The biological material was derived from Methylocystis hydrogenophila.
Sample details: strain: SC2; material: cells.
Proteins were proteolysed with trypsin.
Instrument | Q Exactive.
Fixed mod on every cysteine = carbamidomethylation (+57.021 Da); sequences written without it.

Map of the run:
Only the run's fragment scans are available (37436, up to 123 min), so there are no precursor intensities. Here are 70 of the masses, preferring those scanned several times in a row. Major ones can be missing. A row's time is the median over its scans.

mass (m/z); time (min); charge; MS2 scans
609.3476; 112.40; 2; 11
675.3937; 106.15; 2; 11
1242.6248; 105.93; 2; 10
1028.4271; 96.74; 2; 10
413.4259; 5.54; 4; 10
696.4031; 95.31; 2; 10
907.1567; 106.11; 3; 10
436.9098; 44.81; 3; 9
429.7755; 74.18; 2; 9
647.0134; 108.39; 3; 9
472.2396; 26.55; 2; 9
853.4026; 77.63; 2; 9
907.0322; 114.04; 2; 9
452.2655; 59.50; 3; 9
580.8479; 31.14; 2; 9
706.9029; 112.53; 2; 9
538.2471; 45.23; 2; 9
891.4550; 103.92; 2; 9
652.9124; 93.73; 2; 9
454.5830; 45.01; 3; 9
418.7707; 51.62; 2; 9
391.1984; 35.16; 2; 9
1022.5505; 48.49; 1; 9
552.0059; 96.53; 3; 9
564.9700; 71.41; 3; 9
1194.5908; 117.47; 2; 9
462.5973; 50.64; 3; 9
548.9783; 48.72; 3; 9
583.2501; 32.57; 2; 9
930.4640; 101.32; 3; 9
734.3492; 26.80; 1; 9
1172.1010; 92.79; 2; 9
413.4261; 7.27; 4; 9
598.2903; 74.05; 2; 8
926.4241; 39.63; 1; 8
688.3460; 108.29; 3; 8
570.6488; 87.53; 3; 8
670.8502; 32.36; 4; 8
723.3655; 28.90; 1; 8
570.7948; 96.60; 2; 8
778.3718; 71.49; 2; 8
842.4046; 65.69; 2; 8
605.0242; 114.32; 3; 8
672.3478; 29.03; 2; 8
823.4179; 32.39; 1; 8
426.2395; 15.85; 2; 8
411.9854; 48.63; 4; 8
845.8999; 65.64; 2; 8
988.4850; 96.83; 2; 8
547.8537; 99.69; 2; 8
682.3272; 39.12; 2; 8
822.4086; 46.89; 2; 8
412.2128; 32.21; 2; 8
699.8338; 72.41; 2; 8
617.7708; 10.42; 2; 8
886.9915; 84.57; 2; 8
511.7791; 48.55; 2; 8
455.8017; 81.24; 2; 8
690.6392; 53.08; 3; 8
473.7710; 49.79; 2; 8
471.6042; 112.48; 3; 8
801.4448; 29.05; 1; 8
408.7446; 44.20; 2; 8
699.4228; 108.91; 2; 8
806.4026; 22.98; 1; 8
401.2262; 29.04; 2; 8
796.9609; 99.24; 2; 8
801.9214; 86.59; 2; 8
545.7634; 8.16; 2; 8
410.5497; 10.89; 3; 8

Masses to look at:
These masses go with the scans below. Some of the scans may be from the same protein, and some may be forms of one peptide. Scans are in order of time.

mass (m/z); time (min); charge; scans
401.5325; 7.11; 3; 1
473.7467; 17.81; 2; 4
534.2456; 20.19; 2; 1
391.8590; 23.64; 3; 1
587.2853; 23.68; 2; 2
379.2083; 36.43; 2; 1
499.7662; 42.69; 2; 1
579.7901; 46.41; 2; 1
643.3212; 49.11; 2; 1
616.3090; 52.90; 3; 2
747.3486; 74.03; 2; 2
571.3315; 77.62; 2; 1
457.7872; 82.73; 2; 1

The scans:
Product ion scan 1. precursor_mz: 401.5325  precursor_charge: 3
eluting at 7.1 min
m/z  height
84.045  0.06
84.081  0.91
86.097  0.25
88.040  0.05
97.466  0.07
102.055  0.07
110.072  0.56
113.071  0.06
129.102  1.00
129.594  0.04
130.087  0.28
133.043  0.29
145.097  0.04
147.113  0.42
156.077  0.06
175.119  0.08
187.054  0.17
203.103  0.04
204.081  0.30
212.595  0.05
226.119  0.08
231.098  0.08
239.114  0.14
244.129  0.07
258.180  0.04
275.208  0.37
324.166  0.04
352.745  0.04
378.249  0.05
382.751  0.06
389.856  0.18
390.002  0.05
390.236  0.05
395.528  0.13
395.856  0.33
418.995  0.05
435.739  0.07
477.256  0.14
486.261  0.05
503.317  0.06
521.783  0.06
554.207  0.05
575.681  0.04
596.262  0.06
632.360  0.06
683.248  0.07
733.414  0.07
Assignments: 147.113: y1 +K; 275.208: y2 +K; 390.236: y3 +D; 503.317: y4 +L; 632.360: y5 +E; 733.414: y6 +T; 435.739: y7++ +H; 486.261: y8++ +T; 521.783: y9++ +A; 129.102: y1-H2O; 130.087: y1-NH3; 258.180: y2-NH3; 129.594: y2-NH3++; 477.256: y8-H2O++; 133.043: a1; 204.081: a2; 395.528: prec-H2O+++; 395.856: prec-NH3+++; 203.103: int(TE-CO); 231.098: int(TE); 239.114: int(TH); 244.129: int(DK); 84.045: immonium E-H2O; 84.081: immonium K-NH3; 86.097: immonium L/I; 88.040: immonium D; 102.055: immonium E; 110.072: immonium H
Sequences that fit:
- CATHTELDKK - 0.99
Protein: Formaldehyde-activating enzyme (fae, A0A3G8M4W4, Methylocystis rosea)

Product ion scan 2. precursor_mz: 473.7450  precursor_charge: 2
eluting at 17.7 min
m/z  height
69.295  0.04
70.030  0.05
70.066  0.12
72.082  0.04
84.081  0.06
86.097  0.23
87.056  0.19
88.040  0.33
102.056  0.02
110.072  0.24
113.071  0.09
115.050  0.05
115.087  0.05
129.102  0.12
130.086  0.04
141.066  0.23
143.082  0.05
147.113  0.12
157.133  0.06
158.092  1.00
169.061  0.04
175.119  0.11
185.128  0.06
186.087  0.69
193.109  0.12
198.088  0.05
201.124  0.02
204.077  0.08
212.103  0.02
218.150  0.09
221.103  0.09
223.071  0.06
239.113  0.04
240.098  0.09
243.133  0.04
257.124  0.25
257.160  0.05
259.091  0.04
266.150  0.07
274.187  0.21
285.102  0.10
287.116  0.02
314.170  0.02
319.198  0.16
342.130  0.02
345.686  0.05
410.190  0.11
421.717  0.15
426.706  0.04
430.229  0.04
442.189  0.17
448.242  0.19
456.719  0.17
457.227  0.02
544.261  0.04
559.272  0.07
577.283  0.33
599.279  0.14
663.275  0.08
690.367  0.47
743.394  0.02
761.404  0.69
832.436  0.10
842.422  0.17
Assignments: 147.113: y1 +K; 218.150: y2 +A; 319.198: y3 +T; 448.242: y4 +E; 577.283: y5 +E; 690.367: y6 +L; 345.686: y6++; 761.404: y7 +A; 832.436: y8 +A; 186.087: b2 +NA; 257.124: b3 +A; 129.102: y1-H2O; 130.086: y1-NH3; 201.124: y2-NH3; 430.229: y4-H2O; 559.272: y5-H2O; 743.394: y7-H2O; 169.061: b2-NH3; 239.113: b3-H2O; 240.098: b3-NH3; 87.056: a1; 158.092: a2; 115.087: int(AA-CO); 143.082: int(AA); 157.133: int(AL-CO); 185.128: int(AL); 243.133: int(LE); 259.091: int(EE); 314.170: int(ALE); 84.081: immonium K-NH3; 86.097: immonium L/I; 102.056: immonium E
Sequences that fit:
- NAALEETAK - 0.99
Protein: General stress protein 17M-like domain-containing protein (F7D13_12020, A0ABX6EK37, Methylocystis rosea)

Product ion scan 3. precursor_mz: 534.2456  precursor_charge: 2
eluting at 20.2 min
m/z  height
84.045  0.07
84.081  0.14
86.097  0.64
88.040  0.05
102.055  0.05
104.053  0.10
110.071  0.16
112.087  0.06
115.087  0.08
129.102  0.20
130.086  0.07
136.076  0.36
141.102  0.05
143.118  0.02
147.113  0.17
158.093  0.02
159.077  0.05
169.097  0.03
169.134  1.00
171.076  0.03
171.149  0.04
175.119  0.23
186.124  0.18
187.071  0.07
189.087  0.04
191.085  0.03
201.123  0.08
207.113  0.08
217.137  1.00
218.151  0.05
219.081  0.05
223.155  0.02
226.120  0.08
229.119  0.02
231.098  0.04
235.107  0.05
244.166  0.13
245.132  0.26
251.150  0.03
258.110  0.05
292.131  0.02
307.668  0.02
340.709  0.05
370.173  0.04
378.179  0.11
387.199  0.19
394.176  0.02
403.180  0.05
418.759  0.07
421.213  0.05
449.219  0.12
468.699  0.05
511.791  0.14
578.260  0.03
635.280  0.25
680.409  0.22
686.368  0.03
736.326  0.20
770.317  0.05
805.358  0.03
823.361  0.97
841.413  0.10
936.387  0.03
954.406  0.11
Assignments: 147.113: y1 +K; 218.151: y2 +A; 378.179: y3 +C; 449.219: y4 +A; 578.260: y5 +E; 635.280: y6 +G; 736.326: y7 +T; 823.361: y8 +S; 954.406: y9 +M; 245.132: b2 +LM; 129.102: y1-H2O; 130.086: y1-NH3; 201.123: y2-NH3; 805.358: y8-H2O; 403.180: y8-H2O++; 936.387: y9-H2O; 468.699: y9-H2O++; 217.137: a2; 159.077: int(TG); 171.076: int(ST-H2O); 187.071: int(GE); 189.087: int(ST); 191.085: int(MS-CO); 219.081: int(MS); 258.110: int(GEA); 84.045: immonium E-H2O; 84.081: immonium K-NH3; 86.097: immonium L/I; 102.055: immonium E; 104.053: immonium M
Sequences that fit:
- LMSTGEACAK - 0.99
Protein: Glycoside hydrolase family 3 protein (F7D13_07180, A0ABX6EGD2, Methylocystis rosea)

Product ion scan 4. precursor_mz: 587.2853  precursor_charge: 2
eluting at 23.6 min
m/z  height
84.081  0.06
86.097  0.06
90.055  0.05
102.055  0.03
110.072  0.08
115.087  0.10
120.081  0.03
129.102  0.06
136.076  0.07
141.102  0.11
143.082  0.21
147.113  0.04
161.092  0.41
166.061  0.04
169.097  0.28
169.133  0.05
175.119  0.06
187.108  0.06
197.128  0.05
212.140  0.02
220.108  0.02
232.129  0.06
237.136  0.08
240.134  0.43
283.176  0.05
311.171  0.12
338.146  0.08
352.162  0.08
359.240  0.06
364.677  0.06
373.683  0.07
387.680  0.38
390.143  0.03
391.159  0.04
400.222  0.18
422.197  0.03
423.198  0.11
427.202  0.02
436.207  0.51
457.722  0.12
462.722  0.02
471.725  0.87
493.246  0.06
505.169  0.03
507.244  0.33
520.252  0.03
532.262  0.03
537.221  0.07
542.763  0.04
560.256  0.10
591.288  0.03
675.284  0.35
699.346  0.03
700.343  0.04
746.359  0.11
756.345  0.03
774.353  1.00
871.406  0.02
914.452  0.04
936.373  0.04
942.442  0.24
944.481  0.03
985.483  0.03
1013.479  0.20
Assignments: 90.055: y1 +A; 161.092: y2 +A; 232.129: y3 +A; 400.222: y5 +PA; 352.162: b3 +DVH; 423.198: b4 +A; 560.256: b5 +H; 675.284: b6 +D; 338.146: b6++; 774.353: b7 +V; 387.680: b7++; 871.406: b8 +P; 436.207: b8++; 942.442: b9 +A; 471.725: b9++; 1013.479: b10 +A; 507.244: b10++; 542.763: b11++ +A; 143.082: y2-H2O; 756.345: b7-H2O; 427.202: b8-H2O++; 462.722: b9-H2O++; 187.108: a2; 532.262: a5; 746.359: a7; 914.452: a9; 985.483: a10; 141.102: int(PA-CO); 169.097: int(PA); 169.133: int(VP-CO); 197.128: int(VP); 237.136: int(VH); 240.134: int(PAA); 311.171: int(PAAA); 110.072: immonium H
Sequences that fit:
- DVHAHDVPAAAA - 0.99
Protein: General stress protein 17M-like domain-containing protein (F7D13_12020, A0ABX6EK37, Methylocystis rosea)

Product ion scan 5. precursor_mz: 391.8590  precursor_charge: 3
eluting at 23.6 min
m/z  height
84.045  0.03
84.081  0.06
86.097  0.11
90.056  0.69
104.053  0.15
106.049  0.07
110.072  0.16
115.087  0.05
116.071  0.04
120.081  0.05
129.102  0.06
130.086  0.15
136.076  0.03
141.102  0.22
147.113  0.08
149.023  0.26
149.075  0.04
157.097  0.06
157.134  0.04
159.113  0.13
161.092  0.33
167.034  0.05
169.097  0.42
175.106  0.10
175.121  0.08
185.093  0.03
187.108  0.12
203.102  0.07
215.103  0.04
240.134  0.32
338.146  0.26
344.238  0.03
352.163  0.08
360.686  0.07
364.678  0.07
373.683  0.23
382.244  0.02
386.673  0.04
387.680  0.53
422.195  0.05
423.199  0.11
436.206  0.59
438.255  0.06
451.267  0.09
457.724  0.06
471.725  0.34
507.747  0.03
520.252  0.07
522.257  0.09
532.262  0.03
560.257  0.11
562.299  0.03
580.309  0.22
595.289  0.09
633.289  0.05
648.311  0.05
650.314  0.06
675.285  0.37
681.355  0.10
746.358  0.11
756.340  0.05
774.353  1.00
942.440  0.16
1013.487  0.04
Same neutral mass as scan 4, at another charge and at about the same time. Shared peaks include scan 4's b7, b7++, b8++, b9, b9++, b10, y1 and y2.
Assignments: 90.056: y1 +A; 161.092: y2 +A; 215.103: b2 +DV; 352.163: b3 +H; 423.199: b4 +A; 560.257: b5 +H; 675.285: b6 +D; 338.146: b6++; 774.353: b7 +V; 387.680: b7++; 436.206: b8++ +P; 942.440: b9 +A; 471.725: b9++; 1013.487: b10 +A; 756.340: b7-H2O; 187.108: a2; 532.262: a5; 746.358: a7; 141.102: int(PA-CO); 169.097: int(PA); 240.134: int(PAA); 110.072: immonium H
Sequences that fit:
- DVHAHDVPAAAA - 0.99
Protein: General stress protein 17M-like domain-containing protein (F7D13_12020, A0ABX6EK37, Methylocystis rosea)

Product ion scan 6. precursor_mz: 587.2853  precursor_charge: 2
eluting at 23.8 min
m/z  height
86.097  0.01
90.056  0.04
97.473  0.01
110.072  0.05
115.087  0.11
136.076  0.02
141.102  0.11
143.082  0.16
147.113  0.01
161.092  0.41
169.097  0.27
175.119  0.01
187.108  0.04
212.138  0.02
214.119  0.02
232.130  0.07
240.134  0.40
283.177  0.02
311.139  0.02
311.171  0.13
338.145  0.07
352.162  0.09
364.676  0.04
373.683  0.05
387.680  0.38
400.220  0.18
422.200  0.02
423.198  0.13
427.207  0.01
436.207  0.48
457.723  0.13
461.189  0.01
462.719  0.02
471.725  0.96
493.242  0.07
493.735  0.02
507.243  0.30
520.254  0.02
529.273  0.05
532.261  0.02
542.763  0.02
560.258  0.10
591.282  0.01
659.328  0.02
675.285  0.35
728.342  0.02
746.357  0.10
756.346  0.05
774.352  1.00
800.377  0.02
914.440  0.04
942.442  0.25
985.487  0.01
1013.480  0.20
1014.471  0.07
Same precursor as scan 4 and at about the same time. The peaks in common include scan 4's b9++, b10, b10++, b11++, y1, y2, y3 and y5.
Assignments: 90.056: y1 +A; 161.092: y2 +A; 232.130: y3 +A; 400.220: y5 +PA; 352.162: b3 +DVH; 423.198: b4 +A; 560.258: b5 +H; 675.285: b6 +D; 338.145: b6++; 774.352: b7 +V; 387.680: b7++; 436.207: b8++ +P; 942.442: b9 +A; 471.725: b9++; 1013.480: b10 +A; 507.243: b10++; 542.763: b11++ +A; 143.082: y2-H2O; 214.119: y3-H2O; 756.346: b7-H2O; 462.719: b9-H2O++; 187.108: a2; 532.261: a5; 746.357: a7; 985.487: a10; 141.102: int(PA-CO); 169.097: int(PA); 240.134: int(PAA); 311.171: int(PAAA); 461.189: int(HAHD); 110.072: immonium H
Sequences that fit:
- DVHAHDVPAAAA - 0.99
Protein: General stress protein 17M-like domain-containing protein (F7D13_12020, A0ABX6EK37, Methylocystis rosea)

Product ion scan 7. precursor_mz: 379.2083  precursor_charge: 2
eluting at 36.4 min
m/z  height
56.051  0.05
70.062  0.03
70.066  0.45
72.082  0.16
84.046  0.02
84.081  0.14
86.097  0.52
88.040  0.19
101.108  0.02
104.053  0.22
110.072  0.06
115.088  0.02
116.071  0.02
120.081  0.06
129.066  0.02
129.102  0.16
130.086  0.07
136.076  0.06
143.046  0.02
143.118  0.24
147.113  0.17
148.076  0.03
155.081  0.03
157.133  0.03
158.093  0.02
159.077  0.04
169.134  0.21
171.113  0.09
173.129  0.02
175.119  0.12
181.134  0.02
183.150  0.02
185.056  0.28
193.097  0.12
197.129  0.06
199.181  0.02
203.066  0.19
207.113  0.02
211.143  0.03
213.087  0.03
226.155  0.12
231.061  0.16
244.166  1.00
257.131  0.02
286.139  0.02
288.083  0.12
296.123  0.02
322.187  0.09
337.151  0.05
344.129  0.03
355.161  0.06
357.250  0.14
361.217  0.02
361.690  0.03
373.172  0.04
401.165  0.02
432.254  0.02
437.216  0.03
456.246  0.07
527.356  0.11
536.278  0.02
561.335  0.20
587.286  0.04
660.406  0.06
Assignments: 147.113: y1 +K; 244.166: y2 +P; 357.250: y3 +I; 527.356: y5 +GI; 231.061: b2 +DD; 288.083: b3 +G; 401.165: b4 +I; 129.102: y1-H2O; 130.086: y1-NH3; 226.155: y2-H2O; 88.040: a1; 203.066: a2; 373.172: a4; 143.118: int(GI-CO); 171.113: int(GI); 183.150: int(IP-CO); 211.143: int(IP); 286.139: int(DGI); 70.066: immonium P; 84.081: immonium K-NH3; 86.097: immonium L/I; 101.108: immonium K
Sequences that fit:
- DDGIIPK - 0.99
Protein: PAS domain-containing protein (F7D13_06455, A0ABX6EGI6, Methylocystis rosea)

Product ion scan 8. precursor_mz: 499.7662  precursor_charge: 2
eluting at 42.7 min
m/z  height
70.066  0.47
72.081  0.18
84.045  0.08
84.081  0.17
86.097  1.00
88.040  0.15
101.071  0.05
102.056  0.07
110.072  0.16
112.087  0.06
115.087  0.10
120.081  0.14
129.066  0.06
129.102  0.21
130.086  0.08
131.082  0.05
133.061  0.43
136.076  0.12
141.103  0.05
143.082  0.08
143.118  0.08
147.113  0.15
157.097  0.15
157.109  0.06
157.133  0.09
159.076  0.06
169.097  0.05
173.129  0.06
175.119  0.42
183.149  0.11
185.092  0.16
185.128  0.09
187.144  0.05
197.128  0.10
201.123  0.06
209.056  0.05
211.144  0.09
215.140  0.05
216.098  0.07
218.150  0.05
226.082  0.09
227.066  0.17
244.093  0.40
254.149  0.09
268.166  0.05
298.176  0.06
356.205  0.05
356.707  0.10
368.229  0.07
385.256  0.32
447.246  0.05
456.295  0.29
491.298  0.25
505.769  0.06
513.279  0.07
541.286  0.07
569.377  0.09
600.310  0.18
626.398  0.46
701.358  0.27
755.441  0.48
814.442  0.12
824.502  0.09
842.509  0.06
Assignments: 175.119: y1 +R; 385.256: y3 +PL; 456.295: y4 +A; 569.377: y5 +L; 626.398: y6 +G; 755.441: y7 +E; 244.093: b2 +DQ; 157.109: y1-H2O; 368.229: y3-NH3; 226.082: b2-H2O; 227.066: b2-NH3; 88.040: a1; 216.098: a2; 141.103: int(AP-CO); 157.133: int(LA-CO); 169.097: int(AP); 183.149: int(PL-CO); 185.128: int(LA); 211.144: int(PL); 70.066: immonium P; 84.045: immonium E-H2O; 86.097: immonium L/I; 101.071: immonium Q; 102.056: immonium E; 112.087: immonium R-NH3
Sequences that fit:
- DQEGLAPLR - 0.99
Protein: PAS domain-containing protein (F7D13_06455, A0ABX6EGI6, Methylocystis rosea)

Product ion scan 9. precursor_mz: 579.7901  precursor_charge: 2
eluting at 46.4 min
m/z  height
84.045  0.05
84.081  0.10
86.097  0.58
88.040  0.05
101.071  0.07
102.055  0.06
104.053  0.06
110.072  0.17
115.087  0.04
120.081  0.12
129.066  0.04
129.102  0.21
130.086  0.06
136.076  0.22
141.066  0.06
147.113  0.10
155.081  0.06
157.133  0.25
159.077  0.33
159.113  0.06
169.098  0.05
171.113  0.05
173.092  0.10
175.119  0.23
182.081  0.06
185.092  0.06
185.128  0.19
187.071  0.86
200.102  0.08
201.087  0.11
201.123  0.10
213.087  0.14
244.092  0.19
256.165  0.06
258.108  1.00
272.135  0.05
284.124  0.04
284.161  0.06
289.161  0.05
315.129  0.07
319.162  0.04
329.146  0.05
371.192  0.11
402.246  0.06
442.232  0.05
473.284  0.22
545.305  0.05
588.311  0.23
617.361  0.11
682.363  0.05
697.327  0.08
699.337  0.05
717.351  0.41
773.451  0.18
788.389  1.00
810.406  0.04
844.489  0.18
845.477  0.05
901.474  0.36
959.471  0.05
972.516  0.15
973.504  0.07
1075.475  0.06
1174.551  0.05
Assignments: 175.119: y1 +R; 289.161: y2 +N; 402.246: y3 +L; 473.284: y4 +A; 588.311: y5 +D; 717.351: y6 +E; 788.389: y7 +A; 901.474: y8 +L; 972.516: y9 +A; 187.071: b2 +DA; 258.108: b3 +A; 371.192: b4 +L; 442.232: b5 +A; 272.135: y2-NH3; 699.337: y6-H2O; 88.040: a1; 159.077: a2; 157.133: int(AL-CO); 173.092: int(AE-CO); 185.128: int(AL); 201.087: int(AE); 256.165: int(AAL); 84.045: immonium E-H2O; 86.097: immonium L/I; 102.055: immonium E
Sequences that fit:
- DAALAEDALNR - 0.99
Protein: histidine kinase (EHO51_09100, A0A3G8M665, Methylocystis rosea)

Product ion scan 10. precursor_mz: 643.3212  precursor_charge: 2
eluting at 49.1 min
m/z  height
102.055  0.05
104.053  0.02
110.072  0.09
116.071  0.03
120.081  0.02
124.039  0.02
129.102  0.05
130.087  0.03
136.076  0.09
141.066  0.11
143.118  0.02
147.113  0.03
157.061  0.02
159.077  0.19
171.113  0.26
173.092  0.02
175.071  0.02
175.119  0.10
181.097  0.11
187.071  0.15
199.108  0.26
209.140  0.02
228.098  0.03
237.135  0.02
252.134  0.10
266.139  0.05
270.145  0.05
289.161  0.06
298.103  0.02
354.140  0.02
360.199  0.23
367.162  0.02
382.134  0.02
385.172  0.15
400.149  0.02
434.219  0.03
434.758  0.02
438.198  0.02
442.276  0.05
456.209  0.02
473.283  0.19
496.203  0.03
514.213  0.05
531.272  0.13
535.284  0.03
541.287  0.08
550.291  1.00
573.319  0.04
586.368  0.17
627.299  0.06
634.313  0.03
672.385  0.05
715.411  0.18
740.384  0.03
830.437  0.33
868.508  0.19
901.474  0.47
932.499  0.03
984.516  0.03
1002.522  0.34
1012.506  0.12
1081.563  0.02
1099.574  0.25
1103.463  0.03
Assignments: 175.119: y1 +R; 289.161: y2 +N; 360.199: y3 +A; 473.283: y4 +I; 586.368: y5 +L; 715.411: y6 +E; 830.437: y7 +D; 901.474: y8 +A; 1002.522: y9 +T; 1099.574: y10 +P; 550.291: y10++; 187.071: b2 +GE; 385.172: b4 +PT; 456.209: b5 +A; 984.516: y9-H2O; 1081.563: y10-H2O; 541.287: y10-H2O++; 367.162: b4-H2O; 438.198: b5-H2O; 159.077: a2; 634.313: prec-H2O++; 171.113: int(PT-CO); 173.092: int(TA); 181.097: int(PT-H2O); 199.108: int(PT); 252.134: int(PTA-H2O); 270.145: int(PTA); 514.213: int(PTADE); 627.299: int(PTADEL); 102.055: immonium E
Sequences that fit:
- GEPTADELIANR - 0.99
Protein: Formaldehyde-activating enzyme (fae, A0A3G8M4W4, Methylocystis rosea)

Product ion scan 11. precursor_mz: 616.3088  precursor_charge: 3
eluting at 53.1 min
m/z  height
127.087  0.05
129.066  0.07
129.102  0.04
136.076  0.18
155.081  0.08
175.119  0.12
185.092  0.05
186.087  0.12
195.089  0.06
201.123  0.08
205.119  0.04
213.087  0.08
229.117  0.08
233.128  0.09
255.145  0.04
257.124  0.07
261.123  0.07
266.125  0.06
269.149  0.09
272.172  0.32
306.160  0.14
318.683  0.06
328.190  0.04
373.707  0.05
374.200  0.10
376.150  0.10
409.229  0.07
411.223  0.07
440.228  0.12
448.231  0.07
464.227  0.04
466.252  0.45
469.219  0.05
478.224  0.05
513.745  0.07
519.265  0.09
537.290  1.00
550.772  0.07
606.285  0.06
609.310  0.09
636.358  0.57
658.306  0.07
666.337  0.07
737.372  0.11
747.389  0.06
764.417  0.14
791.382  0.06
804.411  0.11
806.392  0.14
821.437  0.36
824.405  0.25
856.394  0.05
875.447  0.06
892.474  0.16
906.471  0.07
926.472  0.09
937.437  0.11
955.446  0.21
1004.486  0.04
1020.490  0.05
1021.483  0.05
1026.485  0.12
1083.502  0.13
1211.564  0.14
Assignments: 175.119: y1 +R; 272.172: y2 +P; 409.229: y3 +H; 205.119: y3++; 466.252: y4 +G; 537.290: y5 +A; 269.149: y5++; 636.358: y6 +V; 318.683: y6++; 764.417: y7 +Q; 821.437: y8 +G; 411.223: y8++; 892.474: y9 +A; 155.081: b2 +GP; 448.231: b5 +VGH; 519.265: b6 +A; 666.337: b7 +F; 737.372: b8 +A; 824.405: b9 +S; 955.446: b10 +M; 478.224: b10++; 1026.485: b11 +A; 513.745: b11++; 1083.502: b12 +G; 1211.564: b13 +Q; 606.285: b13++; 255.145: y2-NH3; 747.389: y7-NH3; 374.200: y7-NH3++; 804.411: y8-NH3; 875.447: y9-NH3; 806.392: b9-H2O; 937.437: b10-H2O; 469.219: b10-H2O++; 127.087: a2; 129.066: int(AG); 186.087: int(GQ); 195.089: int(GH); 257.124: int(AGQ); 266.125: int(GHA)
Sequences that fit:
- GPVGHAFASMAGQVAGHPR - 0.99
Protein: Formaldehyde-activating enzyme (fae, A0A3G8M4W4, Methylocystis rosea)

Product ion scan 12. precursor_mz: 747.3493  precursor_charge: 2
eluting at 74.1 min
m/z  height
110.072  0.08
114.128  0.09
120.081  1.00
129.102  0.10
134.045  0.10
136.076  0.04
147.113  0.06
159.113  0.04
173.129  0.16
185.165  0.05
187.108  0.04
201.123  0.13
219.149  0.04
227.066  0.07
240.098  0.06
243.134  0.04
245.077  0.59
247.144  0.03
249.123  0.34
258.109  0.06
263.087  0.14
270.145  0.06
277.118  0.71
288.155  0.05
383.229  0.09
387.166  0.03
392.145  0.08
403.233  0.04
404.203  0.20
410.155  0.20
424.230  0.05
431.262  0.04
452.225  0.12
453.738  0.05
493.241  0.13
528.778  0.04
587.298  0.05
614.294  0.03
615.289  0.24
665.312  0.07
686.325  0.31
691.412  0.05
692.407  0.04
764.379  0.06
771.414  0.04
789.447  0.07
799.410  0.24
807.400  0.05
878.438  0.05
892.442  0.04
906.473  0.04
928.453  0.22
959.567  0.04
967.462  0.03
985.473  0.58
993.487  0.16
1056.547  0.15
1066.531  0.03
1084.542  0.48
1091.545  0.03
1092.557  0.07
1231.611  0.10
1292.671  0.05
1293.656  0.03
Assignments: 134.045: y1 +D; 263.087: y2 +E; 410.155: y3 +F; 187.108: b2 +SV; 452.225: b4 +QH; 615.289: b5 +Y; 686.325: b6 +A; 799.410: b7 +L; 928.453: b8 +E; 985.473: b9 +G; 493.241: b9++; 1084.542: b10 +V; 1231.611: b11 +F; 245.077: y2-H2O; 392.145: y3-H2O; 967.462: b9-H2O; 1066.531: b10-H2O; 159.113: a2; 424.230: a4; 587.298: a5; 771.414: a7; 1056.547: a10; 219.149: int(VF-CO); 243.134: int(LE); 247.144: int(VF); 249.123: int(FE-CO); 277.118: int(FE); 110.072: immonium H; 120.081: immonium F; 136.076: immonium Y
Sequences that fit:
- SVQHYALEGVFED - 0.99
Protein: Formaldehyde-activating enzyme (fae, A0A3G8M4W4, Methylocystis rosea)

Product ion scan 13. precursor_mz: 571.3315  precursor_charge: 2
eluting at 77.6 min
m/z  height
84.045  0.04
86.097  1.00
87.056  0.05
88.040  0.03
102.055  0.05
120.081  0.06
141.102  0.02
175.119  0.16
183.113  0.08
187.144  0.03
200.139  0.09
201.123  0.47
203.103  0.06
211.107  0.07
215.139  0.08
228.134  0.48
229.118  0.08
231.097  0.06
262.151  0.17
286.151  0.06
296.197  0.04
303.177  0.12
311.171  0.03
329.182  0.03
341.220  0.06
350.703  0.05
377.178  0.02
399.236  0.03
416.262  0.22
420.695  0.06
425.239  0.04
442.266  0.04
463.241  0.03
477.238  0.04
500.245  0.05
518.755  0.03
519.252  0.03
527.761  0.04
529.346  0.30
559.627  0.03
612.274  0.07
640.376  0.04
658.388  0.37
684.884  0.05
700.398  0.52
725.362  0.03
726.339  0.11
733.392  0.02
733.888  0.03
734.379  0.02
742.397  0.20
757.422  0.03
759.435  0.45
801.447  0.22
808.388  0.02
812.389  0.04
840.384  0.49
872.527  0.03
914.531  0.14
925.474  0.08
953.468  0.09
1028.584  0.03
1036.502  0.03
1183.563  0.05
Assignments: 175.119: y1 +R; 262.151: y2 +S; 377.178: y3 +D; 700.398: y6 +PLL; 350.703: y6++; 801.447: y7 +T; 914.531: y8 +I; 228.134: b2 +LN; 341.220: b3 +I; 442.266: b4 +T; 211.107: b2-NH3; 425.239: b4-NH3; 200.139: a2; 187.144: int(IT-CO); 201.123: int(LD-CO); 215.139: int(IT); 229.118: int(LD); 311.171: int(NIT-H2O); 329.182: int(NIT); 86.097: immonium L/I; 87.056: immonium N; 88.040: immonium D
Sequences that fit:
- LNITPLLDSR - 0.99
Protein: PAS domain-containing protein (F7D13_06455, A0ABX6EGI6, Methylocystis rosea)

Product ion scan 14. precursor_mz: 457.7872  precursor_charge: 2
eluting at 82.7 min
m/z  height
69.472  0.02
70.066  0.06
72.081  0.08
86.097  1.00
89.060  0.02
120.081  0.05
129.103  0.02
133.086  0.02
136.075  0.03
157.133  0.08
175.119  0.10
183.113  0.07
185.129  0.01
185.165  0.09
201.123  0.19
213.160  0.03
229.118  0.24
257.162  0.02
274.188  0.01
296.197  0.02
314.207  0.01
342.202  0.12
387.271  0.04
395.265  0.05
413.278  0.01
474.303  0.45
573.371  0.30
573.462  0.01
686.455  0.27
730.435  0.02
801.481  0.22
Assignments: 175.119: y1 +R; 274.188: y2 +V; 387.271: y3 +L; 474.303: y4 +S; 573.371: y5 +V; 686.455: y6 +L; 801.481: y7 +D; 229.118: b2 +LD; 342.202: b3 +L; 257.162: y2-NH3; 201.123: a2; 314.207: a3; 185.165: int(LV-CO); 213.160: int(LV); 413.278: int(LVSL); 72.081: immonium V; 86.097: immonium L/I
Sequences that fit:
- LDLVSLVR - 0.99
Protein: histidine kinase (EHO51_09100, A0A3G8M665, Methylocystis rosea)

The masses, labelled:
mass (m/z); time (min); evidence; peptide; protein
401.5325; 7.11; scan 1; CATHTELDKK; fae
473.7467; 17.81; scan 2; NAALEETAK; General stress protein 17M-like domain-containing protein (A0ABX6EK37)
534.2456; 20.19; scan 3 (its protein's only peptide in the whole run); LMSTGEACAK; Glycoside hydrolase family 3 protein (A0ABX6EGD2) (rests on one peptide)
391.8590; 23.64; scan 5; DVHAHDVPAAAA; General stress protein 17M-like domain-containing protein (A0ABX6EK37)
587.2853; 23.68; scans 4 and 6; DVHAHDVPAAAA; General stress protein 17M-like domain-containing protein (A0ABX6EK37)
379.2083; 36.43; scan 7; DDGIIPK; PAS domain-containing protein (A0ABX6EGI6)
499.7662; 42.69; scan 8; DQEGLAPLR; PAS domain-containing protein (A0ABX6EGI6)
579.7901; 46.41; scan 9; DAALAEDALNR; histidine kinase (A0A3G8M665)
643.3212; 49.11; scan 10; GEPTADELIANR; fae
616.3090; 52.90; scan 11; GPVGHAFASMAGQVAGHPR; fae
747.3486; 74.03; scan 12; SVQHYALEGVFED; fae
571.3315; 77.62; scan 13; LNITPLLDSR; PAS domain-containing protein (A0ABX6EGI6)
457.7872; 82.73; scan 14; LDLVSLVR; histidine kinase (A0A3G8M665)

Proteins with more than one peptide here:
- Scans 1, 10, 11 and 12: 4 peptides of Formaldehyde-activating enzyme (fae, A0A3G8M4W4, Methylocystis rosea). These scans cover residues 35-53, 126-135, 155-166 and 168-180 of its 180 residues.
- Scans 2, 4, 5 and 6: 2 peptides of General stress protein 17M-like domain-containing protein (F7D13_12020, A0ABX6EK37, Methylocystis rosea). These scans cover residues 157-165 and 175-186 of its 186 residues.
- Scans 7, 8 and 13: 3 peptides of PAS domain-containing protein (F7D13_06455, A0ABX6EGI6, Methylocystis rosea). These scans cover residues 7-13, 70-78 and 105-114 of its 150 residues.
- Scans 9 and 14: 2 peptides of histidine kinase (EHO51_09100, A0A3G8M665, Methylocystis rosea). These scans cover residues 29-39 and 236-243 of its 526 residues.